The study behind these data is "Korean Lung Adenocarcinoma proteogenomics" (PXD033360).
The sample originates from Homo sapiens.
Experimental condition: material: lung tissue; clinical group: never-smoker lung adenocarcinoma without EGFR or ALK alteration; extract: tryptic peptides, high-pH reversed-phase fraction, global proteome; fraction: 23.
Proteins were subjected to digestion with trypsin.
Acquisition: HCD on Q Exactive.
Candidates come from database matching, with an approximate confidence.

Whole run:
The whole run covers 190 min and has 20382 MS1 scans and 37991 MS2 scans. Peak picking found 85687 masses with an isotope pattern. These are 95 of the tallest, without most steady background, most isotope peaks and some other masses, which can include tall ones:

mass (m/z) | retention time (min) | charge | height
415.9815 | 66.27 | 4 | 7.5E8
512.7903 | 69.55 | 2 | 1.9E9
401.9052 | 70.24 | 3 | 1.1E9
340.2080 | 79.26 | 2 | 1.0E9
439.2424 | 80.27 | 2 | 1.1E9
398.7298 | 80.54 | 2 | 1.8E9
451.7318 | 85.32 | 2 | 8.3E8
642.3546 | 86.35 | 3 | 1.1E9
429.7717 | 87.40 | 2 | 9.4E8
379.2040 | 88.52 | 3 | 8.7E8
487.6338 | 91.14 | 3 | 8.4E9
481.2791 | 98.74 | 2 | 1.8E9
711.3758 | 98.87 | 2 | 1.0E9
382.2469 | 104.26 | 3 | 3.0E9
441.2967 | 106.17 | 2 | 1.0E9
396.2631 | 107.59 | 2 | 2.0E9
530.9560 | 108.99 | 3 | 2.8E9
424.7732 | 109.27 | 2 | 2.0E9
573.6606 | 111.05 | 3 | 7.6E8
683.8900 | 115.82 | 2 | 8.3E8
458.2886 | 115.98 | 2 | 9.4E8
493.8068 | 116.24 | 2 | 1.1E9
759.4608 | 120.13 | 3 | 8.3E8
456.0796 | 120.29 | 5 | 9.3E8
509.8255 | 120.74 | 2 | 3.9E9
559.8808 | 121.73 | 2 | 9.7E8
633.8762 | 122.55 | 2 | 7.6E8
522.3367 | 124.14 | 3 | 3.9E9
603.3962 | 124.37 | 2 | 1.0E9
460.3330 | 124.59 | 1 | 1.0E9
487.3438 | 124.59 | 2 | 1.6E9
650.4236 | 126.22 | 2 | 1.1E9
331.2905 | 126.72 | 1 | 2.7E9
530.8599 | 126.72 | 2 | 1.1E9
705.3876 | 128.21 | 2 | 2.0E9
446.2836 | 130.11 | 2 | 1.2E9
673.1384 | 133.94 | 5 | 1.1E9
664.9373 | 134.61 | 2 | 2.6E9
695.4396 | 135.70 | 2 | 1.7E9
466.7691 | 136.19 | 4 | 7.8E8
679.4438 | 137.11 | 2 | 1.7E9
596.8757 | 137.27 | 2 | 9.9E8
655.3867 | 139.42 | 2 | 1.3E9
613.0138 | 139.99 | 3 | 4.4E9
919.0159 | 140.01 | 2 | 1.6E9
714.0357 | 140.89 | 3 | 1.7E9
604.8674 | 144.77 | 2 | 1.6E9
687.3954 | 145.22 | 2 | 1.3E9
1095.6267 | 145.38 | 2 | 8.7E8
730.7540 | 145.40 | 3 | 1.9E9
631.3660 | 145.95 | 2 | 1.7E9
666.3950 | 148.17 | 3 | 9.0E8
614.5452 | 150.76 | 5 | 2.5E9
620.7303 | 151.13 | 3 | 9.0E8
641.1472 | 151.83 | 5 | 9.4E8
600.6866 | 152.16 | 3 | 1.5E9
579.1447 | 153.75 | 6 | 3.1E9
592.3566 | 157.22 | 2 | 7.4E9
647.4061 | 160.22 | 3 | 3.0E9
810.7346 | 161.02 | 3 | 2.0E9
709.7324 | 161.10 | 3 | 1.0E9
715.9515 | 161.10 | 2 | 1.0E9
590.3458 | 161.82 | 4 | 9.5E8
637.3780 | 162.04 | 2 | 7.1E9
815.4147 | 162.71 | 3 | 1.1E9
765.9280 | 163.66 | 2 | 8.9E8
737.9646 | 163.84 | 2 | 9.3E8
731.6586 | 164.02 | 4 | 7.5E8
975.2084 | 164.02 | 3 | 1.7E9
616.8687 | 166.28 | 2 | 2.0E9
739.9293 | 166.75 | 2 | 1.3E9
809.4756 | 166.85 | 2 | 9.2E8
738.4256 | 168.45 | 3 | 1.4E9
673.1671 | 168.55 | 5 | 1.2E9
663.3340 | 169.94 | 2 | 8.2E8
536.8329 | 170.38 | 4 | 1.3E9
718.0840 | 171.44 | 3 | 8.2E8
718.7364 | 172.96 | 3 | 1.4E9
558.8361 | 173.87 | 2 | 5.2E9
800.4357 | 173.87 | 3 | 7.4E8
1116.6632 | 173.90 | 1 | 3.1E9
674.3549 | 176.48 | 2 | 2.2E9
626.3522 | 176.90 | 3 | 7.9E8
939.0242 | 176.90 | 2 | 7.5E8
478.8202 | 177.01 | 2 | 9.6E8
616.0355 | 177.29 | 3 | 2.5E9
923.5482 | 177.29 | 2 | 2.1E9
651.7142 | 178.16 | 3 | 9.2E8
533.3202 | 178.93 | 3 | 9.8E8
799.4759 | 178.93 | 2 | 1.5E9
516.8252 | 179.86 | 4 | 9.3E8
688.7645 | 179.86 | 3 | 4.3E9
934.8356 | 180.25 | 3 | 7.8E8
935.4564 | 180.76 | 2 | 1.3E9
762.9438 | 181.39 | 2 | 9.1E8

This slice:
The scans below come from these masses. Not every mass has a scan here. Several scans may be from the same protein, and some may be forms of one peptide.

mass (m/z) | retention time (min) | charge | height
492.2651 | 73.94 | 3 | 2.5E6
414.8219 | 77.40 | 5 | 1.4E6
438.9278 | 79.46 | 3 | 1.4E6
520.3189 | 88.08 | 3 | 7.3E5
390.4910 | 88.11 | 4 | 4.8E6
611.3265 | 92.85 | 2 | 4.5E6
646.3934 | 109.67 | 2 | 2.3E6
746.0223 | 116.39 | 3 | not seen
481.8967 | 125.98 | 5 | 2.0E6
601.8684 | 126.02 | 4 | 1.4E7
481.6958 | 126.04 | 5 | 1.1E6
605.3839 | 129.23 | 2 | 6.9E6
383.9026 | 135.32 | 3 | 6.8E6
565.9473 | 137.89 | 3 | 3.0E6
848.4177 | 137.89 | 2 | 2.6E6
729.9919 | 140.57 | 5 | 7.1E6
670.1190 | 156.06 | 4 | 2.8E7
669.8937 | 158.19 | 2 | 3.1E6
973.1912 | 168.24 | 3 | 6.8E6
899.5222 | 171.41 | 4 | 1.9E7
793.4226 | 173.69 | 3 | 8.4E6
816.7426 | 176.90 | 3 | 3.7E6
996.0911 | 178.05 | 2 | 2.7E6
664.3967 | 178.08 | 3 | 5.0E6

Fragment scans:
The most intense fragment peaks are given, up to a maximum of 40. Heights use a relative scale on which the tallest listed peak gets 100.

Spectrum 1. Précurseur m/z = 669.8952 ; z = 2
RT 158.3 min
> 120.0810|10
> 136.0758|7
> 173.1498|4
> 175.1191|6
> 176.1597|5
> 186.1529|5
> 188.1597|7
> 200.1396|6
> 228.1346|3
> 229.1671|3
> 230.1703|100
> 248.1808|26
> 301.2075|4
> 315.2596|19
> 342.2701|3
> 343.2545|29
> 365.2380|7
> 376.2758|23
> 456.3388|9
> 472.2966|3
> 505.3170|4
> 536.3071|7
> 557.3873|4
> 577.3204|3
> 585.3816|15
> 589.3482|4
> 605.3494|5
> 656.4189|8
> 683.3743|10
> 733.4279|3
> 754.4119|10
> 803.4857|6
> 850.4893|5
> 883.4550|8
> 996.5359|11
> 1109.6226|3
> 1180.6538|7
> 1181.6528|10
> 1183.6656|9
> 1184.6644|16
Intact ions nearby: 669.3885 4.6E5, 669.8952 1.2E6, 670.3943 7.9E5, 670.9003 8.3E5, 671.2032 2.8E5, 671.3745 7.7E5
Match: [+229.1629]-ILEAFC[+57.0215]K[+229.1629]
Confidence in the match: confident
Assignments: {"376.2758": "y1", "536.3071": "y2", "683.3743": "y3", "754.4119": "y4", "883.4550": "y5", "996.5359": "y6", "343.2545": "b1", "456.3388": "b2", "585.3816": "b3", "656.4189": "b4", "803.4857": "b5", "315.2596": "a1", "557.3873": "a3", "120.0810": "F immonium", "230.1703": "intact tag"}

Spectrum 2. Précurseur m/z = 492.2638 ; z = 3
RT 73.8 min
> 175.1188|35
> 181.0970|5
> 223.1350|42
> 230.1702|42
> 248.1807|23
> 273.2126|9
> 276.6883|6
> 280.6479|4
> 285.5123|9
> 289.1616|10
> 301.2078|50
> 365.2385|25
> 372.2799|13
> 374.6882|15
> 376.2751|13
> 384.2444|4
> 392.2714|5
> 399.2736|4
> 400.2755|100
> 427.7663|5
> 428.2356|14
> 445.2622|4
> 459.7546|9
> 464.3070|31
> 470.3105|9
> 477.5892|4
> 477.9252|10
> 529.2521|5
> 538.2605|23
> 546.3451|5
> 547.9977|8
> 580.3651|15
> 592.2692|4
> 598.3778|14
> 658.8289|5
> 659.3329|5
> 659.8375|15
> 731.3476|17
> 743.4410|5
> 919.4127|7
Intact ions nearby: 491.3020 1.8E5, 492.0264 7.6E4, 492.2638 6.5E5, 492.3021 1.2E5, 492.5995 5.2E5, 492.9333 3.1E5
Match: [+229.1629]-AVPTESTDNRR
Confidence in the match: confident
Assignments: {"175.1188": "y1", "445.2622": "y3", "223.1350": "y3^2", "280.6479": "y4^2", "374.6882": "y6^2", "538.2605": "y9^2", "301.2078": "b1", "400.2755": "b2", "598.3778": "b4", "428.2356": "y3-NH3", "731.3476": "y6-NH3", "529.2521": "y9-H2O^2", "580.3651": "b4-H2O", "273.2126": "a1", "372.2799": "a2", "230.1702": "intact tag"}

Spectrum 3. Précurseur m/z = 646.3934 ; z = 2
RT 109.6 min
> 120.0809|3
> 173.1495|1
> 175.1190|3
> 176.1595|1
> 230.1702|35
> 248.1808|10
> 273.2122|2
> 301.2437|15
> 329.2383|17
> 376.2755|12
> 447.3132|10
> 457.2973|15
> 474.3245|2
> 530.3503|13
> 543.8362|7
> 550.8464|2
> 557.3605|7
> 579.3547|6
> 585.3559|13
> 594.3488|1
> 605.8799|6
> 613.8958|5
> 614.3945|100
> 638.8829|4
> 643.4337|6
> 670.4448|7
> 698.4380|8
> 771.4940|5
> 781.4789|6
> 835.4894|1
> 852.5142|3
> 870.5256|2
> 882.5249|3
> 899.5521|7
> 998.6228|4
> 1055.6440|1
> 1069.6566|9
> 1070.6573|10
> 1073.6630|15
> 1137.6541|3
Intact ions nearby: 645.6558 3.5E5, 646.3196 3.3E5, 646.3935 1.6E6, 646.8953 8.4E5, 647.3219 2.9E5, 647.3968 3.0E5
Match: [+229.1629]-VQQLM[+15.9949]AK[+229.1629]
Confidence in the match: confident
Assignments: {"376.2755": "y1", "447.3132": "y2", "594.3488": "y3", "835.4894": "y5", "329.2383": "b1", "457.2973": "b2", "585.3559": "b3", "698.4380": "b4", "530.3503": "y3-CH4SO", "643.4337": "y4-CH4SO", "771.4940": "y5-CH4SO", "899.5521": "y6-CH4SO", "781.4789": "b5-CH4SO", "852.5142": "b6-CH4SO", "301.2437": "a1", "557.3605": "a3", "670.4448": "a4", "614.3945": "prec-CH4SO^2", "230.1702": "intact tag"}

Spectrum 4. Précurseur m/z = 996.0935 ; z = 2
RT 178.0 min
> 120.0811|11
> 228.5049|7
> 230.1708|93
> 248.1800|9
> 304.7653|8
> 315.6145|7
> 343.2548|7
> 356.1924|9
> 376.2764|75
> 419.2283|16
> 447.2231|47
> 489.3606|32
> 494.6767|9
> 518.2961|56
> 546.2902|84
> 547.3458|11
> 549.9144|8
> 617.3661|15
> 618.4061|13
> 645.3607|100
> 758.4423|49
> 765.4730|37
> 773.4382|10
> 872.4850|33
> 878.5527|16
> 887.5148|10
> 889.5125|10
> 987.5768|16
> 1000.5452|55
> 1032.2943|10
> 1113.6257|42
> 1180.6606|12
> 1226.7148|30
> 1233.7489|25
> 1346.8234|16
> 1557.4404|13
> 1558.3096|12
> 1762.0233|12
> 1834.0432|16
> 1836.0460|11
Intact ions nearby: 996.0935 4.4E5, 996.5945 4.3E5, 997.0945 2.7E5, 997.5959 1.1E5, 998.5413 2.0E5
Match: [+229.1629]-GC[+57.0215]VVLNQLLFELK[+229.1629]
Confidence in the match: confident
Assignments: {"376.2764": "y1", "489.3606": "y2", "618.4061": "y3", "765.4730": "y4", "878.5527": "y5", "1233.7489": "y8", "617.3661": "y8^2", "1346.8234": "y9", "447.2231": "b2", "546.2902": "b3", "645.3607": "b4", "758.4423": "b5", "872.4850": "b6", "1000.5452": "b7", "1113.6257": "b8", "1226.7148": "b9", "419.2283": "a2", "518.2961": "a3", "987.5768": "prec-NH3^2", "356.1924": "int LNQ", "120.0811": "F immonium", "230.1708": "intact tag"}

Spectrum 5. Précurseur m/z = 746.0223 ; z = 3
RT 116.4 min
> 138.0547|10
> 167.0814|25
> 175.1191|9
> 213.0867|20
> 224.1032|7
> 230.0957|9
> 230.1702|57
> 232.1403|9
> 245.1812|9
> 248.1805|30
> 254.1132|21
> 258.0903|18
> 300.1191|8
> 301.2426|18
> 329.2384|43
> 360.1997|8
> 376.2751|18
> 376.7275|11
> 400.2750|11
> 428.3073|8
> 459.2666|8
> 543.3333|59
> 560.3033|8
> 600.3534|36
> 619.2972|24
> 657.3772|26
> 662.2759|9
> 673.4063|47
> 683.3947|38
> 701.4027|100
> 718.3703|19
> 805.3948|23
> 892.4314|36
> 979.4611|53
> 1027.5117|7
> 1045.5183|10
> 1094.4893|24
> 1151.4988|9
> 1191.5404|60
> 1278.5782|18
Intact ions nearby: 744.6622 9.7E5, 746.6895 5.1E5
Match: [+229.1629]-VVDGTPC[+57.0215]SPDSSSVC[+57.0215]VQGR
Confidence in the match: confident
Assignments: {"175.1191": "y1", "232.1403": "y2", "360.1997": "y3", "459.2666": "y4", "619.2972": "y5", "718.3703": "y6", "805.3948": "y7", "892.4314": "y8", "979.4611": "y9", "1094.4893": "y10", "1191.5404": "y11", "1278.5782": "y12", "329.2384": "b1", "428.3073": "b2", "543.3333": "b3", "600.3534": "b4", "701.4027": "b5", "1045.5183": "b8", "683.3947": "b5-H2O", "1027.5117": "b8-H2O", "301.2426": "a1", "673.4063": "a5", "213.0867": "int PD", "230.0957": "int PC[+57.0215]-CO", "258.0903": "int PC[+57.0215]", "300.1191": "int SPD", "230.1702": "intact tag"}

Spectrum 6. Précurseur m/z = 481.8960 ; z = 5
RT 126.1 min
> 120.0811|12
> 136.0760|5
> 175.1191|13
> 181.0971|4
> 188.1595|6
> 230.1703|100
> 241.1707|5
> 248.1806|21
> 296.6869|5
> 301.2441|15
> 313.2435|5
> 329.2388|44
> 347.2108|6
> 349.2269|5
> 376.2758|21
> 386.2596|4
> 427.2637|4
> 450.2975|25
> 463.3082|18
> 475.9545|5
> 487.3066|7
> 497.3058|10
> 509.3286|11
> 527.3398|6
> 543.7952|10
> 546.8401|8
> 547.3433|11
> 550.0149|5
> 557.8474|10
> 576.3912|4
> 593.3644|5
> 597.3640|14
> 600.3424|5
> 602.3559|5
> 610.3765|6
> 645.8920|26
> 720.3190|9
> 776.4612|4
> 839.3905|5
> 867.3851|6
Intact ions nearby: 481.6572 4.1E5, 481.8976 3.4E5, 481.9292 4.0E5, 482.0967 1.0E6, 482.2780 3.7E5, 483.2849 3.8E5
Match: [+229.1629]-VPTTEK[+229.1629]PTVTVNFRK[+229.1629] picked at isotope +1
Confidence in the match: confident
Assignments: {"376.2758": "y1", "497.3058": "y6^2", "546.8401": "y7^2", "597.3640": "y8^2", "645.8920": "y9^2", "550.0149": "y10^3", "329.2388": "b1", "527.3398": "b3", "557.8474": "b6^2", "776.4612": "y4-NH3", "509.3286": "b3-H2O", "610.3765": "b4-H2O", "301.2441": "a1", "120.0811": "F immonium", "230.1703": "intact tag", "547.3433": "y7^2 13C"}

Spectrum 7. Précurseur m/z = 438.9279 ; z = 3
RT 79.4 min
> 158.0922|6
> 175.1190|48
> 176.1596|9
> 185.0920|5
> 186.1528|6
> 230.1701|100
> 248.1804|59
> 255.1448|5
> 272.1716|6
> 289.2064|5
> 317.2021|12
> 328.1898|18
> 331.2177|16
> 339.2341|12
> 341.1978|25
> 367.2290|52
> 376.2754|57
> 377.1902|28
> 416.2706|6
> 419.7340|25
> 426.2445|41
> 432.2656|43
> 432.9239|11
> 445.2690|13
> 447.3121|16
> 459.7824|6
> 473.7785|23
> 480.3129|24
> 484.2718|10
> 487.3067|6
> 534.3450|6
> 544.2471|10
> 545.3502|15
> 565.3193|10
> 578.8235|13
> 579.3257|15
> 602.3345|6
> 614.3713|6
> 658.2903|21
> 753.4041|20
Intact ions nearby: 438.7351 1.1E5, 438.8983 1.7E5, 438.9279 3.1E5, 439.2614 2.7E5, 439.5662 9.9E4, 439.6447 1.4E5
Match: [+229.1629]-TTLSTRGPPR
Confidence in the match: probable
Assignments: {"175.1190": "y1", "272.1716": "y2", "426.2445": "y4", "331.2177": "b1", "432.2656": "b2", "545.3502": "b3", "445.2690": "b6^2", "473.7785": "b7^2", "158.0922": "y1-NH3", "255.1448": "y2-NH3", "565.3193": "y5-NH3", "753.4041": "y7-NH3", "484.2718": "y9-NH3^2", "614.3713": "b4-H2O", "432.9239": "prec-H2O^3", "230.1701": "intact tag"}

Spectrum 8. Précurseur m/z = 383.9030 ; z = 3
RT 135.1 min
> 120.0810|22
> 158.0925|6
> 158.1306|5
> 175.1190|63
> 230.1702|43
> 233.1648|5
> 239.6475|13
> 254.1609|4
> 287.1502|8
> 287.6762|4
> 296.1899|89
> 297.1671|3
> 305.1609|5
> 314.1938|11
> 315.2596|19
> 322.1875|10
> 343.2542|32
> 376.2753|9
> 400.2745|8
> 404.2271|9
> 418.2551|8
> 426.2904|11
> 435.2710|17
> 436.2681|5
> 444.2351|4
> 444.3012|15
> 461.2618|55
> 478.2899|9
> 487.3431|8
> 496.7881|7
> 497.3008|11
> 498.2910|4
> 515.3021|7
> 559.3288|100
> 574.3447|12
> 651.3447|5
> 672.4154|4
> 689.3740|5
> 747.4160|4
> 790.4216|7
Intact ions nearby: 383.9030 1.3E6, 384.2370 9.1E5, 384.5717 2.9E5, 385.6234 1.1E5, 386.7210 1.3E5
Match: [+229.1629]-LTDIFRR
Confidence in the match: confident
Assignments: {"175.1190": "y1", "478.2899": "y3", "239.6475": "y3^2", "296.1899": "y4^2", "404.2271": "y6^2", "343.2542": "b1", "444.3012": "b2", "559.3288": "b3", "672.4154": "b4", "158.0925": "y1-NH3", "314.1938": "y2-NH3", "461.2618": "y3-NH3", "574.3447": "y4-NH3", "287.6762": "y4-NH3^2", "689.3740": "y5-NH3", "790.4216": "y6-NH3", "426.2904": "b2-H2O", "315.2596": "a1", "120.0810": "F immonium", "230.1702": "intact tag"}

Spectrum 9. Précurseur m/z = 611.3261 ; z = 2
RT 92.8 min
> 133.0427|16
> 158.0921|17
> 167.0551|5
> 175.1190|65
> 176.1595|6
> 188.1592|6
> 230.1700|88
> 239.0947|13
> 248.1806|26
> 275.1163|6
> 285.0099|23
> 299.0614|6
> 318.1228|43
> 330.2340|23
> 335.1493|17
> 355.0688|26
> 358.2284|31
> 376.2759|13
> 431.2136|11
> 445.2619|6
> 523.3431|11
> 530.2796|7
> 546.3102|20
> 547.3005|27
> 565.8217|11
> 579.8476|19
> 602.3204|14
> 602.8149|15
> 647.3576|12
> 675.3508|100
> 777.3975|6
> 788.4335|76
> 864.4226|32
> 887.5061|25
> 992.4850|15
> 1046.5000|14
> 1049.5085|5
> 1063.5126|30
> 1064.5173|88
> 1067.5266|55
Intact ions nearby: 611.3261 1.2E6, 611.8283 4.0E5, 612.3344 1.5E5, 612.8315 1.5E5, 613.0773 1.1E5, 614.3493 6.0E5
Match: [+229.1629]-QSTELVC[+57.0215]R
Confidence in the match: confident
Assignments: {"175.1190": "y1", "335.1493": "y2", "547.3005": "y4", "777.3975": "y6", "864.4226": "y7", "358.2284": "b1", "445.2619": "b2", "546.3102": "b3", "675.3508": "b4", "788.4335": "b5", "887.5061": "b6", "158.0921": "y1-NH3", "318.1228": "y2-NH3", "530.2796": "y4-NH3", "330.2340": "a1", "647.3576": "a4", "602.3204": "prec-H2O^2", "602.8149": "prec-NH3^2", "431.2136": "int STEL", "133.0427": "C(cam) immonium", "230.1700": "intact tag"}

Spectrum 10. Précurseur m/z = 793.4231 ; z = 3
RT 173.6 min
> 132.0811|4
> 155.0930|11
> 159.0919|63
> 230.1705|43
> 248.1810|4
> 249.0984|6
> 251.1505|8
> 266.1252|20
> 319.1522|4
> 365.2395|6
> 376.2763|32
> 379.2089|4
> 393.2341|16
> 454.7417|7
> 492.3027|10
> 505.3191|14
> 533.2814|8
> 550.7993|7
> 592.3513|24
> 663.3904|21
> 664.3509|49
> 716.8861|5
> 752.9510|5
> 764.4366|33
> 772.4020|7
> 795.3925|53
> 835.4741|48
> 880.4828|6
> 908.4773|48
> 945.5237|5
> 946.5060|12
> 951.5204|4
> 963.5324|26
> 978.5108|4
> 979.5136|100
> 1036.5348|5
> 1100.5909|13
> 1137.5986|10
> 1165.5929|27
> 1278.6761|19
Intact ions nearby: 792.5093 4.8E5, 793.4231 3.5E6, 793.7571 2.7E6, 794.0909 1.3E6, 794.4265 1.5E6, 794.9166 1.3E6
Match: [+229.1629]-YVGDMLAWLHQATASEK[+229.1629]
Confidence in the match: confident
Assignments: {"376.2763": "y1", "505.3191": "y2", "592.3513": "y3", "663.3904": "y4", "764.4366": "y5", "835.4741": "y6", "963.5324": "y7", "1100.5909": "y8", "550.7993": "y8^2", "393.2341": "b1", "492.3027": "b2", "664.3509": "b4", "795.3925": "b5", "908.4773": "b6", "979.5136": "b7", "1165.5929": "b8", "1278.6761": "b9", "772.4020": "b11^2", "945.5237": "y7-H2O", "946.5060": "y7-NH3", "365.2395": "a1", "880.4828": "a6", "951.5204": "a7", "1137.5986": "a8", "251.1505": "int LH", "266.1252": "int HQ", "379.2089": "int LHQ", "159.0919": "W immonium", "230.1705": "intact tag"}

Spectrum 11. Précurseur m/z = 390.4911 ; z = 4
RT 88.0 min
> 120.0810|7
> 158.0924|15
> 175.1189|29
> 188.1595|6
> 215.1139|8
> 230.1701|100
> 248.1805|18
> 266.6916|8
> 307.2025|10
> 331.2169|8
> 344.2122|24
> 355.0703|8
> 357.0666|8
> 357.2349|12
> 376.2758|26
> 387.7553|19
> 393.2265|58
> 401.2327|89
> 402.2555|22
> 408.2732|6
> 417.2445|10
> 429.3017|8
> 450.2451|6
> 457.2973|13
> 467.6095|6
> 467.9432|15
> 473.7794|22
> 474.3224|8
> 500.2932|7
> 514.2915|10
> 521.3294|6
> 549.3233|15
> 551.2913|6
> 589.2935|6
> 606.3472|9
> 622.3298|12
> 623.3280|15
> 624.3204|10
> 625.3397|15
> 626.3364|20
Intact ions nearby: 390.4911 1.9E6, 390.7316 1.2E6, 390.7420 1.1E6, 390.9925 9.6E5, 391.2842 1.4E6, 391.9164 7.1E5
Match: [+229.1629]-NLRGDIERK[+229.1629]
Confidence in the match: confident
Assignments: {"376.2758": "y1", "266.6916": "y2^2", "331.2169": "y3^2", "387.7553": "y4^2", "473.7794": "y6^2", "344.2122": "b1", "457.2973": "b2", "307.2025": "b3^2", "393.2265": "b5^2", "514.2915": "b7^2", "429.3017": "a2", "230.1701": "intact tag"}

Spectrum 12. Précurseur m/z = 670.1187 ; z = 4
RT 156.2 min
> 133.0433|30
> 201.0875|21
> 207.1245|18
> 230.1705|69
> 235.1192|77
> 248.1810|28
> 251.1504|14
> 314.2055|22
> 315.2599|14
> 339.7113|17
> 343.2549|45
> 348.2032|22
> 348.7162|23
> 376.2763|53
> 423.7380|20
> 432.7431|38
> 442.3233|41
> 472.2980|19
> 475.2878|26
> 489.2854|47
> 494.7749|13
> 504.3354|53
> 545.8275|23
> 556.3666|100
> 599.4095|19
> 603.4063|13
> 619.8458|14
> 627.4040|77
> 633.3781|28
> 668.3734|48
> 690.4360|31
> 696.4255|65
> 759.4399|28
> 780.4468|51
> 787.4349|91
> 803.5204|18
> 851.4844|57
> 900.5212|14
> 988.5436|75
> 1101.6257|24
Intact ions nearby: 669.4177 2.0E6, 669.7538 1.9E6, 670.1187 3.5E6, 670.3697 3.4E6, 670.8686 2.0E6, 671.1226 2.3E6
Match: [+229.1629]-LVNAC[+57.0215]LAEELPHIHAFEQK[+229.1629]
Confidence in the match: confident
Assignments: {"376.2763": "y1", "504.3354": "y2", "633.3781": "y3", "780.4468": "y4", "851.4844": "y5", "988.5436": "y6", "494.7749": "y6^2", "1101.6257": "y7", "619.8458": "y8^2", "668.3734": "y9^2", "343.2549": "b1", "442.3233": "b2", "556.3666": "b3", "627.4040": "b4", "787.4349": "b5", "900.5212": "b6", "315.2599": "a1", "599.4095": "a4", "759.4399": "a5", "201.0875": "int AE", "207.1245": "int PH-CO", "235.1192": "int PH", "251.1504": "int HI", "348.2032": "int LPH", "133.0433": "C(cam) immonium", "230.1705": "intact tag"}

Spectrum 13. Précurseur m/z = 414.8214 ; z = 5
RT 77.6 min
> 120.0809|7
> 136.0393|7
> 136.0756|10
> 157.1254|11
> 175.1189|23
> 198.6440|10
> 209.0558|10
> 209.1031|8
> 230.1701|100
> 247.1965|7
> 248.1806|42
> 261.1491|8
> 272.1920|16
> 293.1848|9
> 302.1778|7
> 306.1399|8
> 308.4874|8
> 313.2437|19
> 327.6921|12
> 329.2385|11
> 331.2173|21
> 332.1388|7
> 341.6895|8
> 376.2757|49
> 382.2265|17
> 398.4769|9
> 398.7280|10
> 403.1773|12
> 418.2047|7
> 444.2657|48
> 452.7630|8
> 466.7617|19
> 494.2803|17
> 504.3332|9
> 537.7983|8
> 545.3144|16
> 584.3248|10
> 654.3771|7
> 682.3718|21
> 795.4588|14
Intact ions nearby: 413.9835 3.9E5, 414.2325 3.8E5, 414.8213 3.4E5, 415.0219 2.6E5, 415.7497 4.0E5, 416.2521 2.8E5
Match: [+229.1629]-VDTHIHAAAC[+57.0215]M[+15.9949]NQK[+229.1629]
Confidence in the match: probable
Assignments: {"376.2757": "y1", "504.3332": "y2", "329.2385": "b1", "444.2657": "b2", "545.3144": "b3", "682.3718": "b4", "341.6895": "b4^2", "795.4588": "b5", "466.7617": "b6^2", "537.7983": "b8^2", "654.3771": "a4", "230.1701": "intact tag"}

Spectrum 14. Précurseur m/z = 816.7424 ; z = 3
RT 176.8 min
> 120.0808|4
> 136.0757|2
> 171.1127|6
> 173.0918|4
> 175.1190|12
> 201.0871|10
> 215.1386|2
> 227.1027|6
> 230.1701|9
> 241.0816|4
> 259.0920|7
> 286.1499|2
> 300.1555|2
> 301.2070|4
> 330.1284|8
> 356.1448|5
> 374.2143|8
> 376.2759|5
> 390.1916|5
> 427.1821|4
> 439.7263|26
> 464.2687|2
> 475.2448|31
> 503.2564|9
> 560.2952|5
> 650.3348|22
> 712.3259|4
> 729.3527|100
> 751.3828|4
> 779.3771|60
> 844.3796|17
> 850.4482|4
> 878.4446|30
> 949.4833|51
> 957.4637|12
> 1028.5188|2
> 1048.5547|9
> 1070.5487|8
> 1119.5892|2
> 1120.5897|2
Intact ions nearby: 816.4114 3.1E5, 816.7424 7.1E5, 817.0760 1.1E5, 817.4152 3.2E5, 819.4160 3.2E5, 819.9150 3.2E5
Match: [+229.1629]-AYADEVAVAEELLDPEEAQR picked at isotope +1
Confidence in the match: confident
Assignments: {"175.1190": "y1", "374.2143": "y3", "503.2564": "y4", "729.3527": "y6", "844.3796": "y7", "957.4637": "y8", "1070.5487": "y9", "301.2070": "b1", "464.2687": "b2", "650.3348": "b4", "779.3771": "b5", "878.4446": "b6", "949.4833": "b7", "1048.5547": "b8", "1119.5892": "b9", "286.1499": "y2-NH3", "712.3259": "y6-NH3", "751.3828": "a5", "850.4482": "a6", "171.1127": "int VA", "173.0918": "int AE-CO", "201.0871": "int AE", "227.1027": "int PE", "241.0816": "int EE-H2O", "259.0920": "int EE", "300.1555": "int EVA", "330.1284": "int AEE", "356.1448": "int PEE", "427.1821": "int PEEA", "136.0757": "Y immonium", "230.1701": "intact tag", "1120.5897": "b9 13C"}

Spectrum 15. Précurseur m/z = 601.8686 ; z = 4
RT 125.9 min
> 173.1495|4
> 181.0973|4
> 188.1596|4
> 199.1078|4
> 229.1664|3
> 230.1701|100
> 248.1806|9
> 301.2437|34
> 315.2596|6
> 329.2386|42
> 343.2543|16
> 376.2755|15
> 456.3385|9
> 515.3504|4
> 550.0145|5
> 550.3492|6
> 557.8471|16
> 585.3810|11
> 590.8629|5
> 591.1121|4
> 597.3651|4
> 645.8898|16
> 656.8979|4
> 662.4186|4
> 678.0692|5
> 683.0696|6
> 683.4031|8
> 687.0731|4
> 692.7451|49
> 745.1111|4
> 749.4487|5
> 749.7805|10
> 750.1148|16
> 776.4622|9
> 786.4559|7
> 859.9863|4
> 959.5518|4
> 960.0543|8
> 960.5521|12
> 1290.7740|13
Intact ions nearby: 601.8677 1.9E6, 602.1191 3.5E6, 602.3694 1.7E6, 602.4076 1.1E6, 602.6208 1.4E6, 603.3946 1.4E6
Match: [+229.1629]-VPTTEK[+229.1629]PTVTVNFRK[+229.1629]
Confidence in the match: probable
Assignments: {"376.2755": "y1", "597.3651": "y8^2", "1290.7740": "y9", "645.8898": "y9^2", "550.0145": "y10^3", "692.7451": "y14^3", "329.2386": "b1", "557.8471": "b6^2", "656.8979": "b8^2", "515.3504": "y2-NH3", "662.4186": "y3-NH3", "776.4622": "y4-NH3", "301.2437": "a1", "181.0973": "int PT-H2O", "199.1078": "int PT", "786.4559": "int PTTEK[+229.1629]", "230.1701": "intact tag", "550.3492": "y10^3 13C"}

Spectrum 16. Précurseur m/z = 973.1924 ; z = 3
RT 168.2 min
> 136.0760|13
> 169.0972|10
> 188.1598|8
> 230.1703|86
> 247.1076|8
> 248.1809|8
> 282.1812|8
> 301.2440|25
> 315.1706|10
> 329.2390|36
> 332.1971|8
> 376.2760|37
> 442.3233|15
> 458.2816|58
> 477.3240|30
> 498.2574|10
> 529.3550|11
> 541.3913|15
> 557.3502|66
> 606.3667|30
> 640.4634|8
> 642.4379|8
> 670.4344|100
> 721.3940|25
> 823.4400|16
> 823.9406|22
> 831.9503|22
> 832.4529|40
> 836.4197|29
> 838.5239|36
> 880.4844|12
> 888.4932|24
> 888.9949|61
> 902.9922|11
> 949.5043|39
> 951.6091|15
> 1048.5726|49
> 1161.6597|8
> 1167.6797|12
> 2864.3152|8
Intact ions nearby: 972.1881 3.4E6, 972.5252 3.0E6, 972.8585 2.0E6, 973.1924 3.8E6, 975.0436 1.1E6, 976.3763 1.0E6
Match: [+229.1629]-VEVLPALTDNYM[+15.9949]YLVIDDETK[+229.1629] picked at isotope +2
Confidence in the match: probable
Assignments: {"376.2760": "y1", "477.3240": "y2", "606.3667": "y3", "721.3940": "y4", "836.4197": "y5", "949.5043": "y6", "1048.5726": "y7", "1161.6597": "y8", "329.2390": "b1", "458.2816": "b2", "557.3502": "b3", "670.4344": "b4", "838.5239": "b6", "951.6091": "b7", "1167.6797": "b9", "301.2440": "a1", "529.3550": "a3", "642.4379": "a4", "169.0972": "int PA", "282.1812": "int LPA", "498.2574": "int PALTD", "136.0760": "Y immonium", "230.1703": "intact tag"}

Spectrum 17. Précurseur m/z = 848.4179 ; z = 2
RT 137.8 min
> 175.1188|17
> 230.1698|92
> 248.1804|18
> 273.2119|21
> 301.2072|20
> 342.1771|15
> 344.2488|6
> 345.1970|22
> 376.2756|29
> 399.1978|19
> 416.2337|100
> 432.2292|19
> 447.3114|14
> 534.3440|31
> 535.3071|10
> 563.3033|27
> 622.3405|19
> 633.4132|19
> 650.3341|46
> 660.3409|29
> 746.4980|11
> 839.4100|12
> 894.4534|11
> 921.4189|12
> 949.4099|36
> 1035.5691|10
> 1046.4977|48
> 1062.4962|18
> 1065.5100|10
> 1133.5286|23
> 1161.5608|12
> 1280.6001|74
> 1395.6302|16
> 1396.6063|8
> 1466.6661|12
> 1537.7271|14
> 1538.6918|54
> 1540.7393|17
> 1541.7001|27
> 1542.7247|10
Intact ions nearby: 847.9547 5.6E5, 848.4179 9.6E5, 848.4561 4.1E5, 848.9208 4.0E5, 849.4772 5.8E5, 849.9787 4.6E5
Match: [+229.1629]-ADFSPFGNSQGPSR
Confidence in the match: confident
Assignments: {"175.1188": "y1", "1046.4977": "y10", "1133.5286": "y11", "1395.6302": "y13", "301.2072": "b1", "416.2337": "b2", "563.3033": "b3", "650.3341": "b4", "894.4534": "b6", "1065.5100": "b8", "1280.6001": "b10", "342.1771": "y3-NH3", "399.1978": "y4-NH3", "273.2119": "a1", "535.3071": "a3", "622.3405": "a4", "839.4100": "prec-H2O^2", "230.1698": "intact tag"}

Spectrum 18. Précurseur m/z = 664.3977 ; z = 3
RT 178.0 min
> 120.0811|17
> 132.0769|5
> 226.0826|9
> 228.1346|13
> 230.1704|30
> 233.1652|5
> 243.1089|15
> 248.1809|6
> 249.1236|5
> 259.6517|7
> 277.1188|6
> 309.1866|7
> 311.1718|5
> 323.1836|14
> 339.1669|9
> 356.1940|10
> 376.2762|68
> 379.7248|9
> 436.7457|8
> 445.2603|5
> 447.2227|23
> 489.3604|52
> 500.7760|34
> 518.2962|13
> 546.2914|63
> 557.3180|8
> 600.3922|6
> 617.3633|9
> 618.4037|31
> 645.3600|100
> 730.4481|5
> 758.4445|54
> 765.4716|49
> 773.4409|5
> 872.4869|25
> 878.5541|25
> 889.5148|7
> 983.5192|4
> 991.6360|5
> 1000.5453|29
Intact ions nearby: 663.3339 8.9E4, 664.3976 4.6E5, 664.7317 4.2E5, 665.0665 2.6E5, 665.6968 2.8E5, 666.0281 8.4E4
The same neutral mass as scan 4, at another charge and at about the same time. The peaks in common include that scan's b5, b6, b7, y1, y2, y3, y4 and y5.
Match: [+229.1629]-GC[+57.0215]VVLNQLLFELK[+229.1629]
Confidence in the match: confident
Assignments: {"376.2762": "y1", "489.3604": "y2", "618.4037": "y3", "765.4716": "y4", "878.5541": "y5", "991.6360": "y6", "447.2227": "b2", "546.2914": "b3", "645.3600": "b4", "758.4445": "b5", "872.4869": "b6", "1000.5453": "b7", "600.3922": "y3-H2O", "983.5192": "b7-NH3", "518.2962": "a3", "617.3633": "a4", "730.4481": "a5", "228.1346": "int LN", "243.1089": "int NQ", "249.1236": "int FE-CO", "277.1188": "int FE", "356.1940": "int LNQ", "120.0811": "F immonium", "230.1704": "intact tag"}

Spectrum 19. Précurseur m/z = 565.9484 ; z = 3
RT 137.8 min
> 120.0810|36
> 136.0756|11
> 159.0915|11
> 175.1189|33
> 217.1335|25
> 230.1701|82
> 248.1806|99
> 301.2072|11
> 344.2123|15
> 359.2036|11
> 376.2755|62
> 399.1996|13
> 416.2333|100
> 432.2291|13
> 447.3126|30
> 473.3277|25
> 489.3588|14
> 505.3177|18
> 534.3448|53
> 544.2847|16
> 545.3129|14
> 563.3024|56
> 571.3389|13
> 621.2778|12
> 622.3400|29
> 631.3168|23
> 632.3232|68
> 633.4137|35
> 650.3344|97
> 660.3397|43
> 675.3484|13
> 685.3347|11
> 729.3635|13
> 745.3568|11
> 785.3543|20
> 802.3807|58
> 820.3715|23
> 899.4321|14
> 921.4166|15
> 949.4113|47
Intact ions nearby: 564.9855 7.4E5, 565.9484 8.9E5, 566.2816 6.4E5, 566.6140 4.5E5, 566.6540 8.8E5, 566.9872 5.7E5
The same neutral mass as scan 17, at another charge and at about the same time. Shared peaks include that scan's b1, b2, b3, b4 and y1.
Match: [+229.1629]-ADFSPFGNSQGPSR
Confidence in the match: confident
Assignments: {"175.1189": "y1", "359.2036": "y3", "544.2847": "y5", "631.3168": "y6", "745.3568": "y7", "802.3807": "y8", "301.2072": "b1", "416.2333": "b2", "563.3024": "b3", "650.3344": "b4", "399.1996": "y4-NH3", "785.3543": "y8-NH3", "632.3232": "b4-H2O", "622.3400": "a4", "120.0810": "F immonium", "230.1701": "intact tag"}

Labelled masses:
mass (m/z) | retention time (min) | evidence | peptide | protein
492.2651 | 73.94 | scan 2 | [+229.1629]-AVPTESTDNRR | EIF4G1
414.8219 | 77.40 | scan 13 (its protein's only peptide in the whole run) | [+229.1629]-VDTHIHAAAC[+57.0215]M[+15.9949]NQK[+229.1629] | AMPD1 (or a close relative) (rests on one peptide)
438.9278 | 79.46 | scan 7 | [+229.1629]-TTLSTRGPPR | EIF4G1
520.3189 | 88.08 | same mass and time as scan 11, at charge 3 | [+229.1629]-NLRGDIERK[+229.1629] | COG6
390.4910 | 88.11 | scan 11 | [+229.1629]-NLRGDIERK[+229.1629] | COG6
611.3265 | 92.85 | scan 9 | [+229.1629]-QSTELVC[+57.0215]R | COG6
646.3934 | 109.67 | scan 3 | [+229.1629]-VQQLM[+15.9949]AK[+229.1629] | EIF4G1
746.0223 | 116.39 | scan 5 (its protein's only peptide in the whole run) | [+229.1629]-VVDGTPC[+57.0215]SPDSSSVC[+57.0215]VQGR | ADAMTS4 (rests on one peptide)
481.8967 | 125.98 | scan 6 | [+229.1629]-VPTTEK[+229.1629]PTVTVNFRK[+229.1629] picked at isotope +1 | EIF4G1
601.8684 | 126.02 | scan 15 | [+229.1629]-VPTTEK[+229.1629]PTVTVNFRK[+229.1629] | EIF4G1
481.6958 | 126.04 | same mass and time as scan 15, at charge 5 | [+229.1629]-VPTTEK[+229.1629]PTVTVNFRK[+229.1629] | EIF4G1
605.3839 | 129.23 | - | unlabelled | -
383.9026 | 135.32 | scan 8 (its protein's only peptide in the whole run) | [+229.1629]-LTDIFRR | PDCD6 (rests on one peptide)
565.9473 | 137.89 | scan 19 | [+229.1629]-ADFSPFGNSQGPSR | RAB3GAP2
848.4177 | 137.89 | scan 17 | [+229.1629]-ADFSPFGNSQGPSR | RAB3GAP2
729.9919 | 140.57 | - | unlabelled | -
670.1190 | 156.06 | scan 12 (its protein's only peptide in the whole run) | [+229.1629]-LVNAC[+57.0215]LAEELPHIHAFEQK[+229.1629] | BOLA2 (rests on one peptide)
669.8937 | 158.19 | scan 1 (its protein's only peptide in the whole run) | [+229.1629]-ILEAFC[+57.0215]K[+229.1629] | PLXND1 (rests on one peptide)
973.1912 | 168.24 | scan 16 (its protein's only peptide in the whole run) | [+229.1629]-VEVLPALTDNYM[+15.9949]YLVIDDETK[+229.1629] picked at isotope +2 | HAGH (rests on one peptide)
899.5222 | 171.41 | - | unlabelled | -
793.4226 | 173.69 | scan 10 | [+229.1629]-YVGDMLAWLHQATASEK[+229.1629] | COG6
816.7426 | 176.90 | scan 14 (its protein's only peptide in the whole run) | [+229.1629]-AYADEVAVAEELLDPEEAQR picked at isotope +1 | PLXND1 (rests on one peptide)
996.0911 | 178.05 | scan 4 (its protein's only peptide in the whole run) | [+229.1629]-GC[+57.0215]VVLNQLLFELK[+229.1629] | C2orf69 (rests on one peptide)
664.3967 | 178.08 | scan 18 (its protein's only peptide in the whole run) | [+229.1629]-GC[+57.0215]VVLNQLLFELK[+229.1629] | C2orf69 (rests on one peptide)

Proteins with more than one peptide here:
- Scans 1 and 14: 2 peptides of Plexin-D1 (PLXND1, Q9Y4D7). These scans cover residues 1145-1164 and 1587-1593 of its 1925 residues.
- Scans 2, 3, 6, 7 and 15: 4 peptides of Eukaryotic translation initiation factor 4 gamma 1 (EIF4G1, Q04637). These scans cover residues 676-685, 827-841, 1020-1026 and 1129-1139 of its 1599 residues.
- Scans 9, 10 and 11: 3 peptides of Conserved oligomeric Golgi complex subunit 6 (COG6, Q9Y2V7). These scans cover residues 74-82, 307-323 and 615-622 of its 657 residues.